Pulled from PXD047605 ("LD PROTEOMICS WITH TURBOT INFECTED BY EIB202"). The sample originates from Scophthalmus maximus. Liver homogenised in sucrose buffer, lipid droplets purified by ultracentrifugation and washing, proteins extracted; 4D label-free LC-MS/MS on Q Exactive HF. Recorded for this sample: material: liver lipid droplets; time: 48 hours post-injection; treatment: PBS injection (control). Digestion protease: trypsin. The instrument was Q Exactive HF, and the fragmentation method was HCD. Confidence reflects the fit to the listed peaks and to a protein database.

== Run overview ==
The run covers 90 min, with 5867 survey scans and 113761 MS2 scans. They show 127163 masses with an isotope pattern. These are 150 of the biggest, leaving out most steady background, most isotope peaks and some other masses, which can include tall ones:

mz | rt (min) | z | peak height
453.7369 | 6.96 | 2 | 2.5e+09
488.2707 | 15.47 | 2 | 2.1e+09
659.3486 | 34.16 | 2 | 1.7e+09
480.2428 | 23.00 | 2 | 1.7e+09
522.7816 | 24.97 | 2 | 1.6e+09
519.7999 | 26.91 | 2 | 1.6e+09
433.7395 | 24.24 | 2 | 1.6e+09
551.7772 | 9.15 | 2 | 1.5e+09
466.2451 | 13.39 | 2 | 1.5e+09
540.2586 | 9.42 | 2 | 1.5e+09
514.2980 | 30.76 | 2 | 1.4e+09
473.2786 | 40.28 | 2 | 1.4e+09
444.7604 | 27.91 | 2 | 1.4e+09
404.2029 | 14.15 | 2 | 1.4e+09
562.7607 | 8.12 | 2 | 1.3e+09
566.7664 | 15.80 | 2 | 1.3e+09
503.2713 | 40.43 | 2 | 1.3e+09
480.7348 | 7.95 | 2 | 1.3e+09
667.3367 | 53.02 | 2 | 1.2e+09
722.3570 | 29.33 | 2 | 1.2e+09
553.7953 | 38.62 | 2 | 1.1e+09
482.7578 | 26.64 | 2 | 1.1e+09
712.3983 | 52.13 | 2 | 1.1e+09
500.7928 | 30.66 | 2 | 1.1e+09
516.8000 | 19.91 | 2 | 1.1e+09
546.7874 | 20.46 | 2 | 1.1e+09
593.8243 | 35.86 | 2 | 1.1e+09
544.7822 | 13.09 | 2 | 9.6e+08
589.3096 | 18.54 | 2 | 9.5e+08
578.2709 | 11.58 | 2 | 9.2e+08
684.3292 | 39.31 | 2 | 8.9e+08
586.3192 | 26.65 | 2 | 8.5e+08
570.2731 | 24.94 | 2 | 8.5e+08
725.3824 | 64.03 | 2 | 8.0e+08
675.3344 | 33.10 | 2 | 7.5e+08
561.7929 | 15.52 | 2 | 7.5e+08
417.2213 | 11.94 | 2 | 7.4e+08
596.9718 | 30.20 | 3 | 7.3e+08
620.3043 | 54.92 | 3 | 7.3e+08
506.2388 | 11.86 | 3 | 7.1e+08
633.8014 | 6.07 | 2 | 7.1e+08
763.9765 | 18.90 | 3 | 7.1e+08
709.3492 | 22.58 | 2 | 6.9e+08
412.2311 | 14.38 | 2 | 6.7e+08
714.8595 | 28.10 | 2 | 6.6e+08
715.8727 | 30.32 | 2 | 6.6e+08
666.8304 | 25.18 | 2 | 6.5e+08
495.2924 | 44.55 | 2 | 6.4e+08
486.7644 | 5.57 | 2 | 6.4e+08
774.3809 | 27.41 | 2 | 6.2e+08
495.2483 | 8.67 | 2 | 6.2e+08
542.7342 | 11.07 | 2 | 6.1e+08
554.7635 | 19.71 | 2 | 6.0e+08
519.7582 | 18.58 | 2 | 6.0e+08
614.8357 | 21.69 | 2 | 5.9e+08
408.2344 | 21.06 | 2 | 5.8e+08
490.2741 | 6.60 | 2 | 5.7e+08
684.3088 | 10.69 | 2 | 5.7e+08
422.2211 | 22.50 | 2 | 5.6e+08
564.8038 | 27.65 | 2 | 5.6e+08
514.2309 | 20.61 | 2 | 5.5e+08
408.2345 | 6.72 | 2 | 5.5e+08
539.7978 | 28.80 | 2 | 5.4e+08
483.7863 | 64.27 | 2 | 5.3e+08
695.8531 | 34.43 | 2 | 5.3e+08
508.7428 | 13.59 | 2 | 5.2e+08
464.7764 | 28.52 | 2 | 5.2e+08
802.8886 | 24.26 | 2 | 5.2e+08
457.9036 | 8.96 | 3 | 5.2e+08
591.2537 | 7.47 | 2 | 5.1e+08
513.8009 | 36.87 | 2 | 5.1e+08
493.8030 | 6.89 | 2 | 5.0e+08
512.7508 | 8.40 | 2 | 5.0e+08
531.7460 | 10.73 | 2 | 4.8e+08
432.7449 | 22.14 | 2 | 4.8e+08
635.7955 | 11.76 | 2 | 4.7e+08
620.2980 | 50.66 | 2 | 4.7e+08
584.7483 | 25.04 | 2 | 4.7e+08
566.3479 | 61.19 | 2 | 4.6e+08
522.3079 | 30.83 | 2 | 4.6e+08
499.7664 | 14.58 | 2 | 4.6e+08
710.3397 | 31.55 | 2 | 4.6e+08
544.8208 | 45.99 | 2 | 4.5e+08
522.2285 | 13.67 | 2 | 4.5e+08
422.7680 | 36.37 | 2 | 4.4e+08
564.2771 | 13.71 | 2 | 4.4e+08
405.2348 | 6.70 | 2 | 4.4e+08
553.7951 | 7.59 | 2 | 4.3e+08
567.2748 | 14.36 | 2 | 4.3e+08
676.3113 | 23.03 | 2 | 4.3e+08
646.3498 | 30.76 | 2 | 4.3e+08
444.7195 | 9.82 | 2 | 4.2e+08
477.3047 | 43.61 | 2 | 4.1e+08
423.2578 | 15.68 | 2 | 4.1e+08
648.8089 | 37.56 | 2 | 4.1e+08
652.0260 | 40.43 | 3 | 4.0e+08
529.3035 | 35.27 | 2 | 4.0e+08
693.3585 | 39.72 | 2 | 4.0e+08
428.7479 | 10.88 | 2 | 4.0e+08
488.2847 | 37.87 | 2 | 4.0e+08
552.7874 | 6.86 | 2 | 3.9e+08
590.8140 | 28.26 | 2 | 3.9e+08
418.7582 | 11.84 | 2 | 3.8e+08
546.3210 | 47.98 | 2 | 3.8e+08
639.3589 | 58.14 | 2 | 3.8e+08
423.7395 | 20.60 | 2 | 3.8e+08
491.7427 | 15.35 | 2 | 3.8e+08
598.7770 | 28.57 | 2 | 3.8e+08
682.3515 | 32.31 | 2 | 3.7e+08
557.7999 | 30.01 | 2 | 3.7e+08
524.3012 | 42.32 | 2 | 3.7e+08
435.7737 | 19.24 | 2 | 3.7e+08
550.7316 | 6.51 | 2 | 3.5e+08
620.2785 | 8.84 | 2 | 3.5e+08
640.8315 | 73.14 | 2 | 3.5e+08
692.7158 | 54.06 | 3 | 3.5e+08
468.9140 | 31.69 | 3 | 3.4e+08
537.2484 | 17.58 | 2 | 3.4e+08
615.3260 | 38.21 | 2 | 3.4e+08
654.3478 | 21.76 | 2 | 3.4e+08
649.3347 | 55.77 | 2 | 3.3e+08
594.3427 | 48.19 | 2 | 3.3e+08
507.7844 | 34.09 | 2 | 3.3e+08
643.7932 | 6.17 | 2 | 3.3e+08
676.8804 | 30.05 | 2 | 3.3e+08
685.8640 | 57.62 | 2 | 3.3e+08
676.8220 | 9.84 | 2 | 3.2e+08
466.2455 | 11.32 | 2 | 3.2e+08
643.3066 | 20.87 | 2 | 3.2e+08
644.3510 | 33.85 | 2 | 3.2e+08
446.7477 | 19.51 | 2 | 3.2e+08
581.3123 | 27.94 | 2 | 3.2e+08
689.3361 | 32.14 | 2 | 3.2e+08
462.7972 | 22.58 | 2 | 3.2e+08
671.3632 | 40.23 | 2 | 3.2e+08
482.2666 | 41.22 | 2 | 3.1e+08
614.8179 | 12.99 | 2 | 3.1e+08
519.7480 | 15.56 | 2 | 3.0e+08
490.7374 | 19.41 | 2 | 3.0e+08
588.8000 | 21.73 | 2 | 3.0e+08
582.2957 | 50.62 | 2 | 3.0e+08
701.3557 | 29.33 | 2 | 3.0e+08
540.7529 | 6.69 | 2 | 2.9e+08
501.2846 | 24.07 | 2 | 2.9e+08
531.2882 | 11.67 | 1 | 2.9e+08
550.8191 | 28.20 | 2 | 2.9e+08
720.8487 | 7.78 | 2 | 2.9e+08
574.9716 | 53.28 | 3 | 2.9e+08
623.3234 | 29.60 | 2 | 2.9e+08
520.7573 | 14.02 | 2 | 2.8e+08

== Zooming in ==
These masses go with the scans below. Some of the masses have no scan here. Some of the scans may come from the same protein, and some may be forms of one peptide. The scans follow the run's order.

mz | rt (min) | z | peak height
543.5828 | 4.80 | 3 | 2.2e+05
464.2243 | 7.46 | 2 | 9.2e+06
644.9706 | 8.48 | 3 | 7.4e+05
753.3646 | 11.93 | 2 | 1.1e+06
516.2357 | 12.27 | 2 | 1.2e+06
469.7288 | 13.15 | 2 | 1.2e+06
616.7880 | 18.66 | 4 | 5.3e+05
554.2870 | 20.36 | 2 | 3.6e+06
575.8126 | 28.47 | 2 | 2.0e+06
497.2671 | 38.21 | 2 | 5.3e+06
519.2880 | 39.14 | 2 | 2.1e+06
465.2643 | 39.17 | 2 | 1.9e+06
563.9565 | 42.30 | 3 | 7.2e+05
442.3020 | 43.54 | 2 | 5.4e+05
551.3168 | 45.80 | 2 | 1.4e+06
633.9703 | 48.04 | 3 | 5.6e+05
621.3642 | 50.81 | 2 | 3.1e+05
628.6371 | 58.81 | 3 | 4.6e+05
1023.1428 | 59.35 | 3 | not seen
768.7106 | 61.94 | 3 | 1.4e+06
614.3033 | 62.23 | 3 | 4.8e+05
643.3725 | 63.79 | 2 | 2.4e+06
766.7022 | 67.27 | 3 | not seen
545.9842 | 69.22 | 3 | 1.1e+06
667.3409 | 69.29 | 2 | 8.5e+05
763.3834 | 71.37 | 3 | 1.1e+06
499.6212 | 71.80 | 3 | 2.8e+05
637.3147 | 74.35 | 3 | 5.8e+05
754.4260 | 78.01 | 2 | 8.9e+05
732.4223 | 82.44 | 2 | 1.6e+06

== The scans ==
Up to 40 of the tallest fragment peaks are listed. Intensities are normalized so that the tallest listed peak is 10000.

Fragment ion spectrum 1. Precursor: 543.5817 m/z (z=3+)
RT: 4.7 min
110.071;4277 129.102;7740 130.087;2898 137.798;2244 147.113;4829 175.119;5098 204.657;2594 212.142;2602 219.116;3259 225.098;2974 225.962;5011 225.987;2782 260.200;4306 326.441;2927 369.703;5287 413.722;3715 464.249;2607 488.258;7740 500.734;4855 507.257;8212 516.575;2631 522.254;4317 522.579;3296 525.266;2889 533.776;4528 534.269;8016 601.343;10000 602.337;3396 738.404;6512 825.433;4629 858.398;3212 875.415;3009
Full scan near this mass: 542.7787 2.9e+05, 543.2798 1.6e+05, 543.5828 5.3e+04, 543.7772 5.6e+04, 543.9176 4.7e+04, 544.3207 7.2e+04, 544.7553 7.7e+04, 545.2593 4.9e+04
Top candidate: unidentified

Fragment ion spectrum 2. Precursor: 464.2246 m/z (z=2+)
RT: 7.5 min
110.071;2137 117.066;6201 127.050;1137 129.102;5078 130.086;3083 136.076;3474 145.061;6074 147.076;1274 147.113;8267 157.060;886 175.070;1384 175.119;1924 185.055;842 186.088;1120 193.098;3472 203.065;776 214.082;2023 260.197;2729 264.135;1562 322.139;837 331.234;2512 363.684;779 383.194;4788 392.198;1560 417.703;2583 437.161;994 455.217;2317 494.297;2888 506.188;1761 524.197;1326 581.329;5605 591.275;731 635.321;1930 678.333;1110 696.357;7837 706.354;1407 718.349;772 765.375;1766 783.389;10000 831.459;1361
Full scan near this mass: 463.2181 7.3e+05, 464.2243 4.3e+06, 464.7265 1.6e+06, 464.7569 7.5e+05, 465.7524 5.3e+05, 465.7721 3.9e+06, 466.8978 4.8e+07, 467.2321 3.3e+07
Top candidate: SGSDSFTVK (confident)
Peaks accounted for: 117.066 a2, 127.050 b2-H2O, 129.102 y1-H2O, 130.086 y1-NH3, 145.061 b2, 147.113 y1, 175.070 internal SD-CO, 185.055 internal SD-H2O, 203.065 internal SD, 214.082 b3-H2O, 383.194 y7-H2O^2, 392.198 y7^2, 455.217 prec-H2O^2, 494.297 y4, 581.329 y5, 696.357 y6, 765.375 y7-H2O, 783.389 y7

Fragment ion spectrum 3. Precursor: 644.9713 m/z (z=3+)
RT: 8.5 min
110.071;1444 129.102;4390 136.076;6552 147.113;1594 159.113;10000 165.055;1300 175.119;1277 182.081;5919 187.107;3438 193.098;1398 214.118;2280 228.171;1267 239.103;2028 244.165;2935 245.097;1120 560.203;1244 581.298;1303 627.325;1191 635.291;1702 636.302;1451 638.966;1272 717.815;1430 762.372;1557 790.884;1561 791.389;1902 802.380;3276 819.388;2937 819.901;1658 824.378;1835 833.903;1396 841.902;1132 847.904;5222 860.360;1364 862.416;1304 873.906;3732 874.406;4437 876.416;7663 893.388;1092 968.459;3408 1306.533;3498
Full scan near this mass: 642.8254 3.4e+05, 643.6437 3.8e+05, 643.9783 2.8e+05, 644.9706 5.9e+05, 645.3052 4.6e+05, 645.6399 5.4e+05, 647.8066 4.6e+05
Top candidate: SVVNVKPDSNEETEEEK (fairly confident)
Peaks accounted for: 129.102 y1-H2O, 147.113 y1, 159.113 a2, 187.107 b2, 635.291 y5, 638.966 prec-H2O^3, 717.815 y12^2, 824.378 y14^2, 873.906 y15^2, 874.406 y15^2 iso1, 893.388 y7, 1306.533 y11

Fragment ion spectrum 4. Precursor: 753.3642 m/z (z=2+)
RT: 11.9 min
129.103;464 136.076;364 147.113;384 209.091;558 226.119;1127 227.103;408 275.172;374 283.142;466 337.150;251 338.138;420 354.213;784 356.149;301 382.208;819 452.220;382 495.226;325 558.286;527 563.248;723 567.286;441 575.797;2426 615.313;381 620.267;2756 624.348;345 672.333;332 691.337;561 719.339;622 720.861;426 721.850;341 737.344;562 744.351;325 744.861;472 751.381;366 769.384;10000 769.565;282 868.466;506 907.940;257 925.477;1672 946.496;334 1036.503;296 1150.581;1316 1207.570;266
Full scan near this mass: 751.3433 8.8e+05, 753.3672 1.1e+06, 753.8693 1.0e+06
Top candidate: EPEPQGVPGGPGEGAK (confident)
Peaks accounted for: 129.103 y1-H2O, 147.113 y1, 209.091 b2-H2O, 226.119 internal PQ, 227.103 b2, 275.172 y3, 283.142 internal PQG, 338.138 b3-H2O, 356.149 b3, 382.208 internal PQGV, 558.286 y6, 563.248 b5-H2O, 567.286 y13-NH3^2, 575.797 y13^2, 615.313 y7, 620.267 b6-H2O, 672.333 y8, 719.339 b7-H2O, 737.344 b7, 744.351 prec-H2O^2, 744.861 prec-NH3^2, 751.381 y9-H2O, 769.384 y9, 868.466 y10, 925.477 y11, 1036.503 y12-NH3, 1150.581 y13

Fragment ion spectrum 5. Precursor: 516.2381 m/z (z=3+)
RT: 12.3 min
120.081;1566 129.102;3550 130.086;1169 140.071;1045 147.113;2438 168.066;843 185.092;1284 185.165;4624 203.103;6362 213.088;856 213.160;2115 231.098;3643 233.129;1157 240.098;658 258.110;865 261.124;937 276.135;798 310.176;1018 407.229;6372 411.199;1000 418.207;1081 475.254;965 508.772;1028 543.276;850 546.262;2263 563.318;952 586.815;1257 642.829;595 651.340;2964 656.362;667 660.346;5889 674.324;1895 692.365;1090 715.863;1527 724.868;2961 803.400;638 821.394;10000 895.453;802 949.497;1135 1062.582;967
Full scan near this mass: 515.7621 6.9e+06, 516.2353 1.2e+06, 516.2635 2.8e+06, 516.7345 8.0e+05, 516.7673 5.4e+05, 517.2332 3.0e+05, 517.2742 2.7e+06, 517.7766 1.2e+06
Top candidate: no reliable match

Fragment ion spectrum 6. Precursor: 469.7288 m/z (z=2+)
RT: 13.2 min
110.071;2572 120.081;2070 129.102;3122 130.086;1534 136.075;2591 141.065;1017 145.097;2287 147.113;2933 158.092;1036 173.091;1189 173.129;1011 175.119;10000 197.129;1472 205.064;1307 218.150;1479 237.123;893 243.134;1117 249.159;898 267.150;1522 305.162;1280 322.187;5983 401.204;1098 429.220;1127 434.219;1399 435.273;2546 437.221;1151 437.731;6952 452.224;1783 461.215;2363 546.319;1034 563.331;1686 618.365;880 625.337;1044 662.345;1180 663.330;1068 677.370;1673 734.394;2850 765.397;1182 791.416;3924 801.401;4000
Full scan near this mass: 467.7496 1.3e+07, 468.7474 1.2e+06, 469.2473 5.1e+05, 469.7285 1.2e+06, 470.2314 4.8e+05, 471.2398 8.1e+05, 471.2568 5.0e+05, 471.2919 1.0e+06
Top candidate: M(ox)GGNQLFR (confident)
Peaks accounted for: 120.081 F immonium, 141.065 b2-CH4SO, 158.092 y1-NH3, 175.119 y1, 205.064 b2, 305.162 y2-NH3, 322.187 y2, 435.273 y3, 437.731 prec-CH4SO^2, 461.215 prec-NH3^2, 563.331 y4, 677.370 y5, 734.394 y6, 791.416 y7

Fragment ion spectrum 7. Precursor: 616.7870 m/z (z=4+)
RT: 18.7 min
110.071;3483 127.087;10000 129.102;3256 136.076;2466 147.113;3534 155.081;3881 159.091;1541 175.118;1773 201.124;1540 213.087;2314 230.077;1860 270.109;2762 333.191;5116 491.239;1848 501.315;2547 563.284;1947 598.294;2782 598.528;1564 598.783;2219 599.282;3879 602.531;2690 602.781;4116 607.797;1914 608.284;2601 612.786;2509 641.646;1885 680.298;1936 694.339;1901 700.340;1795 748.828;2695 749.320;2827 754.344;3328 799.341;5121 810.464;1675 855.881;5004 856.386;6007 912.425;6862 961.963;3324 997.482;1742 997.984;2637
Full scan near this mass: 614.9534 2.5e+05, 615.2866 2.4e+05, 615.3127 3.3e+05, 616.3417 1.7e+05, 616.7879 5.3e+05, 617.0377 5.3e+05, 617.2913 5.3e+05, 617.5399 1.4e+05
Top candidate: GPDNSAVIITHC(cam)EQNQHTEWK (confident)
Peaks accounted for: 110.071 H immonium, 127.087 a2, 129.102 y1-H2O, 147.113 y1, 155.081 b2, 159.091 W immonium, 213.087 internal PD, 230.077 internal DN, 270.109 b3, 333.191 y2, 563.284 y4, 602.531 y20^4, 602.781 y20^4 iso1, 641.646 y15^3, 680.298 y10^2, 694.339 y17^3, 700.340 y5, 748.828 y11^2, 799.341 y12^2, 855.881 y13^2, 856.386 y13^2 iso1, 912.425 y14^2, 961.963 y15^2, 997.482 y16^2, 997.984 y16^2 iso1

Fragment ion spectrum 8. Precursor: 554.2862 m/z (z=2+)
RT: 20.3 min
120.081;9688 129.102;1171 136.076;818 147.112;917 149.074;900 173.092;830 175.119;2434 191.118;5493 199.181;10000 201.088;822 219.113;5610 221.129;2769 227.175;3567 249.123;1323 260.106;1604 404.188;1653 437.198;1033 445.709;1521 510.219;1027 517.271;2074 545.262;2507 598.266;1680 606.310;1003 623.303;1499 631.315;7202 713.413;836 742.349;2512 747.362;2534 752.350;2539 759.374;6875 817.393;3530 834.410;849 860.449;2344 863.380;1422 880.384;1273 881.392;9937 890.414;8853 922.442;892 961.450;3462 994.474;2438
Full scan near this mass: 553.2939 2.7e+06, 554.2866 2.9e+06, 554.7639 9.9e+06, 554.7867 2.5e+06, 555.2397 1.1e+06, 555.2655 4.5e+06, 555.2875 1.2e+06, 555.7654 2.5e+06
Top candidate: LLEEIM(ox)SEK (confident)
Peaks accounted for: 129.102 y1-H2O, 147.112 y1, 199.181 a2, 227.175 b2, 510.219 y4, 623.303 y5, 752.350 y6, 817.393 y7-CH4SO, 863.380 y7-H2O, 881.392 y7, 961.450 b8, 994.474 y8
Another precursor seems to contribute: FAMQNLNDR, charge 2, m/z 554.76; its peaks: 175.119 y1, 219.113 b2, 404.188 y3, 517.271 y4, 631.315 y5, 759.374 y6, 890.414 y7

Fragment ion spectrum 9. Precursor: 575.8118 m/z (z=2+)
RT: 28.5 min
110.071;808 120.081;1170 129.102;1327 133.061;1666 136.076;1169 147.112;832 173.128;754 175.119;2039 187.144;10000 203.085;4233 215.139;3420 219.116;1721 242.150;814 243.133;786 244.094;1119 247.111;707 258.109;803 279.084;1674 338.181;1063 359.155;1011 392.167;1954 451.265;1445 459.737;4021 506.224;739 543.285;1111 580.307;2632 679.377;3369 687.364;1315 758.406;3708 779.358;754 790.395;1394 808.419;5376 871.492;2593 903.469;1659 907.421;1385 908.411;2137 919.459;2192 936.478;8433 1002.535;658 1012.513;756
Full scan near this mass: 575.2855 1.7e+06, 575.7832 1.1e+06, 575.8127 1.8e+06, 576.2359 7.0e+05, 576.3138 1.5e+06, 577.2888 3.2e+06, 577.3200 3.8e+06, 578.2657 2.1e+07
Top candidate: TLQEVELYR (confident)
Peaks accounted for: 136.076 Y immonium, 175.119 y1, 187.144 a2, 215.139 b2, 242.150 internal LQ, 243.133 internal EL, 258.109 internal QE, 338.181 y2, 451.265 y3, 459.737 y7-H2O^2, 580.307 y4, 679.377 y5, 808.419 y6, 919.459 y7-NH3, 936.478 y7

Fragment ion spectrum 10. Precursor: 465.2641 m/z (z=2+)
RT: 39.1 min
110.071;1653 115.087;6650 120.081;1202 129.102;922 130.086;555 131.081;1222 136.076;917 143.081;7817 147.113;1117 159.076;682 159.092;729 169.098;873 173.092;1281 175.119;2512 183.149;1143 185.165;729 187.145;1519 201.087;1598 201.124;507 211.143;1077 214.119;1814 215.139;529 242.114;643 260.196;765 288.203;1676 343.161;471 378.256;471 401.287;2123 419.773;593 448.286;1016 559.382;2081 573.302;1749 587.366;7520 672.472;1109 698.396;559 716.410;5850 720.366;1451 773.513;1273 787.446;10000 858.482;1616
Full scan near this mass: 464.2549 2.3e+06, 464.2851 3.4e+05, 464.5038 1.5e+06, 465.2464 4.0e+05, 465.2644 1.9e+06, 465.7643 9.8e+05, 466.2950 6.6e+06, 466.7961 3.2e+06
Top candidate: AAAEWLLR (confident)
Peaks accounted for: 115.087 a2, 143.081 b2, 159.092 W immonium, 173.092 internal AE-CO, 175.119 y1, 201.087 internal AE, 214.119 b3, 288.203 y2, 343.161 b4, 401.287 y3, 587.366 y4, 698.396 y5-H2O, 716.410 y5, 787.446 y6, 858.482 y7

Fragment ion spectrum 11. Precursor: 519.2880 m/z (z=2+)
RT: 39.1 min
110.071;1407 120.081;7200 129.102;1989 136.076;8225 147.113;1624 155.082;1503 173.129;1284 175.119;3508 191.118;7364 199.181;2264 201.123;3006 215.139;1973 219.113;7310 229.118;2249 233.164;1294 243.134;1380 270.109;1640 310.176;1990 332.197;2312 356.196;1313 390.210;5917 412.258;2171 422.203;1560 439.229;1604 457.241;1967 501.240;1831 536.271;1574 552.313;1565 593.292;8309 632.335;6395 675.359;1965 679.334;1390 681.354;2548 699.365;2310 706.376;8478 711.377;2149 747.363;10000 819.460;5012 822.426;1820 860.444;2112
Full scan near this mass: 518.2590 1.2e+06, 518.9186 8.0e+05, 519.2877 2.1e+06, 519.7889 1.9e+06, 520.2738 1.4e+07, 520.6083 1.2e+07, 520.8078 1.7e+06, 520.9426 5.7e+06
Top candidate: AFILGPEYK (confident)
Peaks accounted for: 120.081 F immonium, 129.102 y1-H2O, 136.076 Y immonium, 147.113 y1, 155.082 internal GP, 191.118 a2, 219.113 b2, 310.176 y2, 332.197 b3, 536.271 y4, 593.292 y5, 706.376 y6, 819.460 y7
Another precursor seems to contribute: QVQTLEIDLESQR, charge 3, m/z 520.27; its peaks: 175.119 y1, 390.210 y3, 457.241 b4, 632.335 y5, 699.365 b6, 747.363 y6, 860.444 y7

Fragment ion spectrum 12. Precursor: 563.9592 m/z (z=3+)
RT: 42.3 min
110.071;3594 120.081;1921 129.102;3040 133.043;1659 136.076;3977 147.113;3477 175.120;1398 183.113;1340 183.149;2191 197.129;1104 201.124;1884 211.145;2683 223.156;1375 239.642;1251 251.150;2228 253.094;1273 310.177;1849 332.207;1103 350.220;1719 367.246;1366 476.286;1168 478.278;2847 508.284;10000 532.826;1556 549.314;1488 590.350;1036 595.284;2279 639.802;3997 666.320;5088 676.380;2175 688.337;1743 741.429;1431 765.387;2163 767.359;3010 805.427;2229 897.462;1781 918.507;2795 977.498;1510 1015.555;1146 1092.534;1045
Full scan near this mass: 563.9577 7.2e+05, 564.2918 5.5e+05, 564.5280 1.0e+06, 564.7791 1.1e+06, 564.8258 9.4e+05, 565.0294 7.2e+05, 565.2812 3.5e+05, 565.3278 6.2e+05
Top candidate: ELAQQVQQVAAEYGR (fairly confident)
Peaks accounted for: 136.076 Y immonium, 175.120 y1, 595.284 y5, 666.320 y6, 765.387 y7
Another precursor seems to contribute: LPLEVM(ox)VVGR, charge 2, m/z 564.83; its peaks: 211.145 b2, 676.380 y6, 805.427 y7, 918.507 y8, 1015.555 y9

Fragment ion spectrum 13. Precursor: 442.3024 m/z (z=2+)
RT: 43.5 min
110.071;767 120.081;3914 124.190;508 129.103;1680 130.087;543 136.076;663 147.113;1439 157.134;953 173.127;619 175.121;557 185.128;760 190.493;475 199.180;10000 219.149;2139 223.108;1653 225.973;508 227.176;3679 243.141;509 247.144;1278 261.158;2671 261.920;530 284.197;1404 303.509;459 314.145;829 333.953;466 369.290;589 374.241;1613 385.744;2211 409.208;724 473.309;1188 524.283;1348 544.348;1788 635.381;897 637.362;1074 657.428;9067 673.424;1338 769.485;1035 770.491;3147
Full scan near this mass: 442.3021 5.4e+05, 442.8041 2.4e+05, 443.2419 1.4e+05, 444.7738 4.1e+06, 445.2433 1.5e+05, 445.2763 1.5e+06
Top candidate: IILAVLNK (confident)
Peaks accounted for: 129.103 y1-H2O, 130.087 y1-NH3, 147.113 y1, 157.134 internal LA-CO, 185.128 internal LA, 199.180 a2, 227.176 b2, 261.158 y2, 284.197 internal LAV, 374.241 y3, 473.309 y4, 544.348 y5, 657.428 y6

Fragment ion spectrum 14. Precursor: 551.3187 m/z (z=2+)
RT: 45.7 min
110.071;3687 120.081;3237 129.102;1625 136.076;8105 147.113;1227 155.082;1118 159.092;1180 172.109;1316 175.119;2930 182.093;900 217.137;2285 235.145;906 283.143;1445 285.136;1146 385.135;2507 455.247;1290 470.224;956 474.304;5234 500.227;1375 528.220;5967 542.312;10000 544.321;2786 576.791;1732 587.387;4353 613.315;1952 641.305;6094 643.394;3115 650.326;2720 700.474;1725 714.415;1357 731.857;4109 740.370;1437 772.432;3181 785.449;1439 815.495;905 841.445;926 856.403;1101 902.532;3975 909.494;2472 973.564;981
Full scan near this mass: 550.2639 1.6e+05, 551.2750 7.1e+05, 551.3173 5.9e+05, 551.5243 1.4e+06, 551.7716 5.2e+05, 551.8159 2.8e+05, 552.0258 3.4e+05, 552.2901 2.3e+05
Top candidate: QASDLISVLR (confident)
Peaks accounted for: 172.109 a2, 175.119 y1, 182.093 b2-H2O, 385.135 b4-NH3, 474.304 y4, 542.312 prec-H2O^2, 587.387 y5, 700.474 y6, 815.495 y7, 902.532 y8, 909.494 b9-H2O, 973.564 y9
Another precursor seems to contribute: HFDGALVYFNEHEVGQAIR, charge 4, m/z 551.27; its peaks: 285.136 b2, 528.220 b5, 544.321 y5, 641.305 b6, 740.370 b7, 772.432 y7

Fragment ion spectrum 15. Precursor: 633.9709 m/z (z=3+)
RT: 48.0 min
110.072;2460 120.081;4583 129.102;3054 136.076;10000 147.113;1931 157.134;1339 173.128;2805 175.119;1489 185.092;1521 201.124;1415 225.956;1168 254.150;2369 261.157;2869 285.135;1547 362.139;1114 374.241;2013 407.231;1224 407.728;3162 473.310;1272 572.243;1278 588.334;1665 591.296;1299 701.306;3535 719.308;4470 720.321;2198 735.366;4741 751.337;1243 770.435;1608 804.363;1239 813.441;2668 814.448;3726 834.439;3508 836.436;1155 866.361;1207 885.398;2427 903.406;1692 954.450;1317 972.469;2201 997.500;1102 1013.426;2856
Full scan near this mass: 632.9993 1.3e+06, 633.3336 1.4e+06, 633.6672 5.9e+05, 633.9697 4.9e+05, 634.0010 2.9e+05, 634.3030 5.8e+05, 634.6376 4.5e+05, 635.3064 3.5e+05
Top candidate: FHEASFPSYVM(ox)DVINK (confident)
Peaks accounted for: 110.072 H immonium, 120.081 F immonium, 129.102 y1-H2O, 136.076 Y immonium, 147.113 y1, 185.092 internal PS, 261.157 y2, 285.135 b2, 362.139 internal VM(ox)D, 374.241 y3, 473.310 y4, 572.243 b5, 588.334 y5, 591.296 y10^2, 701.306 b6-H2O, 719.308 b6, 735.366 y6, 770.435 y7-CH4SO, 834.439 y7, 885.398 b8-H2O, 903.406 b8, 997.500 y8

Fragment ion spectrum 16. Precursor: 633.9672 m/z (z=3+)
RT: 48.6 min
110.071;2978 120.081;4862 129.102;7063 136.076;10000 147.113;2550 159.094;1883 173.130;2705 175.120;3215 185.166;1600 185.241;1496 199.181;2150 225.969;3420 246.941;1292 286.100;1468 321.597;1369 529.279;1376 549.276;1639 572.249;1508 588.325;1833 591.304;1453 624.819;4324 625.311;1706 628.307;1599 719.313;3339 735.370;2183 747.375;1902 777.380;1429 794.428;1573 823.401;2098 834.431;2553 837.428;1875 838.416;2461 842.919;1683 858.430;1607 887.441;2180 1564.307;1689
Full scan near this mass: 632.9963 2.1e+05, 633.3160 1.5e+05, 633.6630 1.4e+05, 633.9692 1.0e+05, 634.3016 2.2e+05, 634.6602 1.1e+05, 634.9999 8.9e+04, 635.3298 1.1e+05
The same precursor as scan 15. The peaks in common include scan 15's b5, b6, y1, y5, y6, y7 and y10^2.
Top candidate: FHEASFPSYVM(ox)DVINK (fairly confident)
Peaks accounted for: 110.071 H immonium, 120.081 F immonium, 129.102 y1-H2O, 136.076 Y immonium, 147.113 y1, 572.249 b5, 588.325 y5, 591.304 y10^2, 628.307 prec-NH3^3, 719.313 b6, 735.370 y6, 834.431 y7

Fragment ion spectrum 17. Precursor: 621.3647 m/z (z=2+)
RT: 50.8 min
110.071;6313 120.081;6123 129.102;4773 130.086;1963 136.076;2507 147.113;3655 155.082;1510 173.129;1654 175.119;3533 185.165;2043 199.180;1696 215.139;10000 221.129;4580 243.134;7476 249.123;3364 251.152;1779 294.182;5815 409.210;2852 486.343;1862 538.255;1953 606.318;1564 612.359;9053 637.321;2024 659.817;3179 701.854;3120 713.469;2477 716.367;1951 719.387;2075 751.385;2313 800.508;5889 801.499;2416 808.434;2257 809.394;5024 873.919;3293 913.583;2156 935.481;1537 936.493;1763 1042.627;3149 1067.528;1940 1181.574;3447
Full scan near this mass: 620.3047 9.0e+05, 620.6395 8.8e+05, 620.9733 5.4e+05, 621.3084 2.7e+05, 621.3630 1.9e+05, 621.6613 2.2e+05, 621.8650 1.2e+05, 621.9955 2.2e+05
Top candidate: QAELSNLLVVR (confident)
Peaks accounted for: 175.119 y1, 486.343 y4, 612.359 prec-H2O^2, 713.469 y6, 800.508 y7, 913.583 y8, 1042.627 y9
Another precursor seems to contribute: LEADLHNMQGLVEDFK, charge 3, m/z 620.30; its peaks: 147.113 y1, 243.134 b2, 294.182 y2, 409.210 y3, 538.255 y4, 637.321 y5, 935.481 y8

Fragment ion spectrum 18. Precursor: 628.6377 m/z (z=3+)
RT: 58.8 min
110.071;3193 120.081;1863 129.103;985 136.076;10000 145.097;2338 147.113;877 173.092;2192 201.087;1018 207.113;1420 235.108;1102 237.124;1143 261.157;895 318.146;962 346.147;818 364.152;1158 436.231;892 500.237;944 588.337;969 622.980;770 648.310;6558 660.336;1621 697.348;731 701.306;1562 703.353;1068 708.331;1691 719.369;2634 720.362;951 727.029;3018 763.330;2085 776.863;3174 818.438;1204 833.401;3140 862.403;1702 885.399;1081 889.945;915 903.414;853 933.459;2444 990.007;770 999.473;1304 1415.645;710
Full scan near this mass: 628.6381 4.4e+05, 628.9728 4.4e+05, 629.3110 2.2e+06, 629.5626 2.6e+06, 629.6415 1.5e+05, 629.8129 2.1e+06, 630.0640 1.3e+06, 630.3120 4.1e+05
Against scan 16, the neutral mass is about 15.99 Da lighter. Recurring here: scan 16's y1 and y5. Shifted by that mass: scan 16's y6 to 719.369, y7 to 818.438.
Top candidate: FHEASFPSYVMDVINK (fairly confident)
Peaks accounted for: 110.071 H immonium, 120.081 F immonium, 129.103 y1-H2O, 136.076 Y immonium, 147.113 y1, 173.092 internal EA-CO, 201.087 internal EA, 207.113 internal SF-CO, 235.108 internal SF, 261.157 y2, 588.337 y5, 648.310 y11-NH3^2, 701.306 b6-H2O, 719.369 y6, 818.438 y7, 885.399 b8-H2O, 903.414 b8

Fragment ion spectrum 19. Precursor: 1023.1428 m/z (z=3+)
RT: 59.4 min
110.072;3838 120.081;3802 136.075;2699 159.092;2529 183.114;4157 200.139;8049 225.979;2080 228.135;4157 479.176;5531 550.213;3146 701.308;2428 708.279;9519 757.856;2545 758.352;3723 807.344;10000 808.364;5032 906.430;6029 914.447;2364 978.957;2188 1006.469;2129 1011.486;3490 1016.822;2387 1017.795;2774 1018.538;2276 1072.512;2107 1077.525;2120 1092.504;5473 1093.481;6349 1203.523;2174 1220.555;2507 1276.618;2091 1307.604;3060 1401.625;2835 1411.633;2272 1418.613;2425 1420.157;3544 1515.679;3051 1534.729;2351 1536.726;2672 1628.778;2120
Top candidate: unassigned

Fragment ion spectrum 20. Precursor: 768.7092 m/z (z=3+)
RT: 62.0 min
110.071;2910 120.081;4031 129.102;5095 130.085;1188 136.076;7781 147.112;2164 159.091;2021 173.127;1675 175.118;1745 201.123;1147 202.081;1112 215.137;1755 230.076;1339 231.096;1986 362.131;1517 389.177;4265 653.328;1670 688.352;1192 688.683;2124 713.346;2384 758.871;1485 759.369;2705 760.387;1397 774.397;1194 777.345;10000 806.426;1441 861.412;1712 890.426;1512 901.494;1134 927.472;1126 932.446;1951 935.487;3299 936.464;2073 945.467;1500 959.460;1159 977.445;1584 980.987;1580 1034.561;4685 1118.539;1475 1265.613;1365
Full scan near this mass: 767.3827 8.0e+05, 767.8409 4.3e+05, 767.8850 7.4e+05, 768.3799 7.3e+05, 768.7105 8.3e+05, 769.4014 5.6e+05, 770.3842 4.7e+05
Top candidate: IGPGGLDPVEVYESLPEEM(ox)QK via the M+1 peak (fairly confident)
Peaks accounted for: 129.102 y1-H2O, 130.085 y1-NH3, 136.076 Y immonium, 147.112 y1, 173.127 internal SL-CO, 201.123 internal SL, 389.177 y6^2, 713.346 y6-CH4SO, 777.345 y6, 806.426 b9, 890.426 y7, 935.487 b10, 959.460 y8-H2O, 977.445 y8, 1034.561 b11

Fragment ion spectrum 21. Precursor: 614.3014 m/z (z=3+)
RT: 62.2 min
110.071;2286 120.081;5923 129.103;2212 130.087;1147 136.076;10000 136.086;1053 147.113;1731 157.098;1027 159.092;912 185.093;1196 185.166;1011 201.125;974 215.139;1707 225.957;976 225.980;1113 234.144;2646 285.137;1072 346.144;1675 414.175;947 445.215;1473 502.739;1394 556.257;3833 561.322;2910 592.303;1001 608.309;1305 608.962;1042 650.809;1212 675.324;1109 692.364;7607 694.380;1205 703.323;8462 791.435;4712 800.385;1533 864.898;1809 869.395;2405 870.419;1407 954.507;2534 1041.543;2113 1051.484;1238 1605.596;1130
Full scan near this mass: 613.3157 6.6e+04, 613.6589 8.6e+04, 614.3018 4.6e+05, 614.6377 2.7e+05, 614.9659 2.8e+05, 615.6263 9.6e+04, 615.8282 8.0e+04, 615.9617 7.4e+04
Top candidate: FHEAAFPSYVMDVISK (confident)
Peaks accounted for: 110.071 H immonium, 120.081 F immonium, 129.103 y1-H2O, 130.087 y1-NH3, 136.076 Y immonium, 147.113 y1, 157.098 internal PS-CO, 185.093 internal PS, 201.125 internal IS, 215.139 y4-NH3^2, 234.144 y2, 285.137 b2, 346.144 internal VMD, 414.175 b3, 445.215 internal VMDV, 556.257 b5, 561.322 y5, 608.309 prec-H2O^3, 675.324 a6, 692.364 y6, 703.323 b6, 791.435 y7, 800.385 b7, 869.395 b8-H2O, 954.507 y8, 1041.543 y9

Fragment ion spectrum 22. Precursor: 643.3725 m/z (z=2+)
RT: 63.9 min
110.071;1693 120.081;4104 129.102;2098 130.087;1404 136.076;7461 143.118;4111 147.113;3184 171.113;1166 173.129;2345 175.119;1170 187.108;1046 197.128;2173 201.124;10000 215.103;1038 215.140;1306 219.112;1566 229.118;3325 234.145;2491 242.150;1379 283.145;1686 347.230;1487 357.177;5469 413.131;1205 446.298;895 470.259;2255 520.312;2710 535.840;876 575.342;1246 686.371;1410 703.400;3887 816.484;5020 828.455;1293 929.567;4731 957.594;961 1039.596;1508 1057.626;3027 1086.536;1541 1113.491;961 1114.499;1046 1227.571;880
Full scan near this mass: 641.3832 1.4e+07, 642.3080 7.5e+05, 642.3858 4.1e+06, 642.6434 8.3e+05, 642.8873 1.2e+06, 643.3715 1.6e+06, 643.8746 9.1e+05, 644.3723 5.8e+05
Top candidate: DIQLLQEVISK (confident)
Peaks accounted for: 129.102 y1-H2O, 130.087 y1-NH3, 147.113 y1, 201.124 a2, 229.118 b2, 234.145 y2, 242.150 internal IQ, 347.230 y3, 357.177 b3, 446.298 y4, 470.259 b4, 520.312 y9-H2O^2, 575.342 y5, 686.371 y6-NH3, 703.400 y6, 816.484 y7, 929.567 y8, 1057.626 y9

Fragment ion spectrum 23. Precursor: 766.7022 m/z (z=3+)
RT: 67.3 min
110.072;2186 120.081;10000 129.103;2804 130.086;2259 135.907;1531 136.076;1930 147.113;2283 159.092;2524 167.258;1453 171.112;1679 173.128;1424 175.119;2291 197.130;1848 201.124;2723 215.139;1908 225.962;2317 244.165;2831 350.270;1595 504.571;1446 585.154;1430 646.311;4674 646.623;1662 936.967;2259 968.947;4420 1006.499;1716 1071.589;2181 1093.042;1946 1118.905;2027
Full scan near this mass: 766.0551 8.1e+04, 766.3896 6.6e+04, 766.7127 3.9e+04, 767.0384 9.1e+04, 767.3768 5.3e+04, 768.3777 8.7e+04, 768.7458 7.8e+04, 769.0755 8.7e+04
Top candidate: no peptide assigned

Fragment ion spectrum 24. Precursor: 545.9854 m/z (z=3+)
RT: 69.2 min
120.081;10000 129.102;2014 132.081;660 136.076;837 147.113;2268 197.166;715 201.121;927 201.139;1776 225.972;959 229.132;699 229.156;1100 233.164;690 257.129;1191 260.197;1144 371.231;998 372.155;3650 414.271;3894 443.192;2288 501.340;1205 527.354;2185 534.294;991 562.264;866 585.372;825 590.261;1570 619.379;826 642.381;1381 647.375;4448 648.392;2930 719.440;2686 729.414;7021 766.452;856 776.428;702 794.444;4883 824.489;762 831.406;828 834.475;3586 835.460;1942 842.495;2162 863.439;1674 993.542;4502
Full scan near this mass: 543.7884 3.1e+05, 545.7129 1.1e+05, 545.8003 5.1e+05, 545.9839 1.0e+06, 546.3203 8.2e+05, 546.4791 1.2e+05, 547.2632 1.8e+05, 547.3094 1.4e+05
Top candidate: KLEYLFLSDLPGIK (confident)
Peaks accounted for: 120.081 F immonium, 129.102 y1-H2O, 136.076 Y immonium, 147.113 y1, 201.121 internal LS, 260.197 y2, 371.231 b3, 414.271 y4, 527.354 y5, 534.294 b4, 619.379 a5, 642.381 y6, 647.375 b5, 729.414 y7, 766.452 a6, 776.428 b6-H2O, 794.444 b6, 824.489 y8-H2O, 842.495 y8

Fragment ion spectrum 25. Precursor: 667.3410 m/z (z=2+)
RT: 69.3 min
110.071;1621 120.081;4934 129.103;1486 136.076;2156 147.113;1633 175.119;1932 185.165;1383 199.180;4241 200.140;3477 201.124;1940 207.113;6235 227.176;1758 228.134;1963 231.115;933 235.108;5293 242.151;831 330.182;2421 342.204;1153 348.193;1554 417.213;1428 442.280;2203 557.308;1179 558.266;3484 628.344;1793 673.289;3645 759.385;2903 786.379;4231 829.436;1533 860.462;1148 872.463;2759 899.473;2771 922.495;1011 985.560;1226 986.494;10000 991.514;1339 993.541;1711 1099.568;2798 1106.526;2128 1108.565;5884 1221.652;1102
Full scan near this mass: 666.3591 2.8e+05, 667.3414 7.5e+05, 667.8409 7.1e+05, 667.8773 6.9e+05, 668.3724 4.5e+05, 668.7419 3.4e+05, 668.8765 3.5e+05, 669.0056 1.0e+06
Top candidate: SFISLLDGYYR (confident)
Peaks accounted for: 120.081 F immonium, 136.076 Y immonium, 175.119 y1, 201.124 internal IS, 207.113 a2, 235.108 b2, 330.182 b3-H2O, 348.193 b3, 417.213 b4-H2O, 558.266 y4, 673.289 y5, 786.379 y6, 899.473 y7, 986.494 y8, 1099.568 y9
Another precursor seems to contribute: ILDAC(cam)LFILEK, charge 2, m/z 667.87; its peaks: 147.113 y1, 227.176 b2, 342.204 b3, 993.541 y8, 1108.565 y9, 1221.652 y10

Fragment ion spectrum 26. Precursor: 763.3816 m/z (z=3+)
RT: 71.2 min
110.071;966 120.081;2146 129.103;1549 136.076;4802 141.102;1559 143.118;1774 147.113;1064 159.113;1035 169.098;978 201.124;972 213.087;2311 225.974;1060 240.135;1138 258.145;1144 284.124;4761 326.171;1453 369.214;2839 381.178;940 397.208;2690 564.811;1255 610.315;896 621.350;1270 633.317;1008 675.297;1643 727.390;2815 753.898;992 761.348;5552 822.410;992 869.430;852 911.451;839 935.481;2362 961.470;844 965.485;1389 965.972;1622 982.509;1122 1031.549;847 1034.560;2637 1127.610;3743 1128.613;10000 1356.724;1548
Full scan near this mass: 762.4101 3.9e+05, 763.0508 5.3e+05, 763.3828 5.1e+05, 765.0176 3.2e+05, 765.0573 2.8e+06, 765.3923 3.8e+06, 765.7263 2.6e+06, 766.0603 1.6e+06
Top candidate: IGPGGLDPVEVYESLPEEMQK via the M+1 peak (fairly confident)
Peaks accounted for: 129.103 y1-H2O, 136.076 Y immonium, 143.118 a2, 147.113 y1, 258.145 y2-NH3, 326.171 internal LDP, 381.178 y6^2, 610.315 b7, 761.348 y6, 935.481 b10, 961.470 y8, 1034.560 b11

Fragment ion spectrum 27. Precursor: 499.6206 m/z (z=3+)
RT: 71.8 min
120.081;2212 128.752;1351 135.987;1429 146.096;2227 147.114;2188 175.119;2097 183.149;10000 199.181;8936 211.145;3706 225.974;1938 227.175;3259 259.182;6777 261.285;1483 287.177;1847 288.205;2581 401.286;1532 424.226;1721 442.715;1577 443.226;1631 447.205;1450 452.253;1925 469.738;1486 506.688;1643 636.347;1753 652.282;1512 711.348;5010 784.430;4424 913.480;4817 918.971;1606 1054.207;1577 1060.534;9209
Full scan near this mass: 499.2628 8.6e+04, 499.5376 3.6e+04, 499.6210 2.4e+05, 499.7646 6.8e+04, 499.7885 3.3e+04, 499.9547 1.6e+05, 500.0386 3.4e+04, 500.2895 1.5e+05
Top candidate: unknown

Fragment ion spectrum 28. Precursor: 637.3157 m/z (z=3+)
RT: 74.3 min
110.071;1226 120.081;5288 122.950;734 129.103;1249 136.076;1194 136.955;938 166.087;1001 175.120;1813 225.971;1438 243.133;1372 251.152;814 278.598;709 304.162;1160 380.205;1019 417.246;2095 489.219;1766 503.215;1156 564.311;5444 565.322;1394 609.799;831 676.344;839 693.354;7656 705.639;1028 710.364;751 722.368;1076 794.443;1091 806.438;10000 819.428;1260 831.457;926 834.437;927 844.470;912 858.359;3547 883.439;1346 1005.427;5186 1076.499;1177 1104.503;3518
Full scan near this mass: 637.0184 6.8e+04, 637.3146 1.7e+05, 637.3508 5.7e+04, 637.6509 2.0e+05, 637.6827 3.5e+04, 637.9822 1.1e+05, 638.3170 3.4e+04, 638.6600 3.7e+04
Top candidate: GSESRPEDFVLEFLER (confident)
Peaks accounted for: 120.081 F immonium, 175.120 y1, 243.133 internal LE, 304.162 y2, 417.246 y3, 503.215 b9^2, 564.311 y4, 693.354 y5, 806.438 y6, 858.359 b8, 883.439 y14^2, 1005.427 b9, 1076.499 a10, 1104.503 b10

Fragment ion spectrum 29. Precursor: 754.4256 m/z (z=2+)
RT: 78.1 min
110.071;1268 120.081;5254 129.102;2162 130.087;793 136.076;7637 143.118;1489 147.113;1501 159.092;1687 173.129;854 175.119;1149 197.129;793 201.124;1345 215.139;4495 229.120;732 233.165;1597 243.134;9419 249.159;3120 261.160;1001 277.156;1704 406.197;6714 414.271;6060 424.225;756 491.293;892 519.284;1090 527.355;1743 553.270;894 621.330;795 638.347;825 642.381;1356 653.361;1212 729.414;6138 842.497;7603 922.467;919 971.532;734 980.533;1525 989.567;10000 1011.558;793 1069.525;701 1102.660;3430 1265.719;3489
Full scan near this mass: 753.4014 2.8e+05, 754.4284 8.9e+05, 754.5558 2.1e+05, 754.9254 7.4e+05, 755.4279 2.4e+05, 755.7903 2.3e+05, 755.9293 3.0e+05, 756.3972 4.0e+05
Compared with scan 24, the neutral mass is about 128.10 Da lighter. Recurring here: scan 24's y1, y4, y5, y6, y7 and y8. Shifted by that mass: that scan's b3 to 243.134 (b2 here), b4 to 406.197 (b3 here), b5 to 519.284 (b4 here).
Top candidate: LEYLFLSDLPGIK (confident)
Peaks accounted for: 120.081 F immonium, 129.102 y1-H2O, 130.087 y1-NH3, 136.076 Y immonium, 147.113 y1, 173.129 internal LS-CO, 201.124 internal LS, 215.139 a2, 229.120 internal DL, 233.165 internal LF-CO, 243.134 b2, 249.159 internal YL-CO, 261.160 internal LF, 277.156 internal YL, 406.197 b3, 414.271 y4, 424.225 internal YLF, 519.284 b4, 527.355 y5, 642.381 y6, 729.414 y7, 842.497 y8, 989.567 y9, 1102.660 y10, 1265.719 y11

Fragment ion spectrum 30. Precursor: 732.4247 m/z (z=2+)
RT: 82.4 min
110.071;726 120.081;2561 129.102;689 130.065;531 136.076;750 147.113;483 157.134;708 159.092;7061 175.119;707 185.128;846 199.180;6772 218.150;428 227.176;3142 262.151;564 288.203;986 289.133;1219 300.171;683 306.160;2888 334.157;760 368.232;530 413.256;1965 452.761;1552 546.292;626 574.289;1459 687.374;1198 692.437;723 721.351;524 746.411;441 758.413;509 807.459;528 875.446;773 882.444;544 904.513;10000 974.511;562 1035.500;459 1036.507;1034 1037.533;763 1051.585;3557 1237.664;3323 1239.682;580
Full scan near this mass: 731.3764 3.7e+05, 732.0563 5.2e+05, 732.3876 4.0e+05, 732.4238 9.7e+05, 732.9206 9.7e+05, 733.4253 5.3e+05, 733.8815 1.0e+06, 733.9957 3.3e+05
Top candidate: unassigned

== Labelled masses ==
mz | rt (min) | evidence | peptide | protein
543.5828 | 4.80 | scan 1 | unknown | -
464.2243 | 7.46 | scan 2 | SGSDSFTVK | non-specific protein-tyrosine kinase (A0A6A4SI00)
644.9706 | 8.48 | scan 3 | SVVNVKPDSNEETEEEK | non-specific protein-tyrosine kinase (A0A6A4SI00)
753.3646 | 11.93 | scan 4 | EPEPQGVPGGPGEGAK | galnt7
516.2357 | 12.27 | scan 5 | unknown | -
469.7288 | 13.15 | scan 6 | M(ox)GGNQLFR | galnt7
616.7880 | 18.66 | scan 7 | GPDNSAVIITHC(cam)EQNQHTEWK | galnt7
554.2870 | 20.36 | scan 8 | LLEEIM(ox)SEK | E3 ubiquitin-protein ligase SMURF2 (A0A6A4SMR9)
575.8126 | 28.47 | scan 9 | TLQEVELYR | a variant or close relative of E3 ubiquitin-protein ligase SMURF2 (A0A6A4SMR9)
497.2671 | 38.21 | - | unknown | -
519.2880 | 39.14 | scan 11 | AFILGPEYK | galnt7
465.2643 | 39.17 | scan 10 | AAAEWLLR | DMAC2L
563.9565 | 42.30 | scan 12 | ELAQQVQQVAAEYGR | E3 ubiquitin-protein ligase SMURF2 (A0A6A4SMR9)
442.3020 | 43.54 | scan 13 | IILAVLNK | non-specific protein-tyrosine kinase (A0A6A4SI00)
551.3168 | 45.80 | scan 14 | QASDLISVLR | E3 ubiquitin-protein ligase SMURF2 (A0A6A4SMR9)
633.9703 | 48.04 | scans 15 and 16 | FHEASFPSYVM(ox)DVINK | E3 ubiquitin-protein ligase SMURF2 (A0A6A4SMR9)
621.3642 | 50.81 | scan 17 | QAELSNLLVVR | non-specific protein-tyrosine kinase (A0A6A4SI00)
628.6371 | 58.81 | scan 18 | FHEASFPSYVMDVINK | E3 ubiquitin-protein ligase SMURF2 (A0A6A4SMR9)
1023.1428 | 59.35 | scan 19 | unknown | -
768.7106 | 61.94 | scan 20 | IGPGGLDPVEVYESLPEEM(ox)QK via the M+1 peak | non-specific protein-tyrosine kinase (A0A6A4SI00)
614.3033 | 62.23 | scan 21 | FHEAAFPSYVMDVISK | a variant or close relative of E3 ubiquitin-protein ligase SMURF2 (A0A6A4SMR9)
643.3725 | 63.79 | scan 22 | DIQLLQEVISK | non-specific protein-tyrosine kinase (A0A6A4SI00)
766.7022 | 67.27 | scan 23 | unknown | -
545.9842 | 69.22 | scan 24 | KLEYLFLSDLPGIK | DMAC2L
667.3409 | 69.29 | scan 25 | SFISLLDGYYR | non-specific protein-tyrosine kinase (A0A6A4SI00)
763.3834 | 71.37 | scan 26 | IGPGGLDPVEVYESLPEEMQK via the M+1 peak | non-specific protein-tyrosine kinase (A0A6A4SI00)
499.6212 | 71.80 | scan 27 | unknown | -
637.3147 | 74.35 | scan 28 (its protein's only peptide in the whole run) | GSESRPEDFVLEFLER | rint1 (rests on one peptide)
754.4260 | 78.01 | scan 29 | LEYLFLSDLPGIK | DMAC2L
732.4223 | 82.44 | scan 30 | unknown | -

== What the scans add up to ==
- Scans 2, 3, 13, 17, 20, 22, 25 and 26: 7 peptides of non-specific protein-tyrosine kinase (F2P81_015147, A0A6A4SI00). These scans cover residues 131-147, 290-310, 316-326, 698-708, 769-776, 823-831 and 838-848 of its 1456 residues.
- Scans 4, 6, 7 and 11: 4 peptides of Polypeptide N-acetylgalactosaminyltransferase (galnt7, A0A8D3CHL4). These scans cover residues 136-160, 562-569 and 586-606 of its 653 residues.
- Scans 8, 9, 12, 14, 15, 16, 18 and 21: 6 peptides of E3 ubiquitin-protein ligase SMURF2 (F2P81_014671, A0A6A4SMR9) or of its close relatives.
- Scans 10, 24 and 29: 3 peptides of ATP synthase subunit s mitochondrial (DMAC2L, A0A2U9CHQ2). These scans cover residues 46-53 and 160-173 of its 196 residues.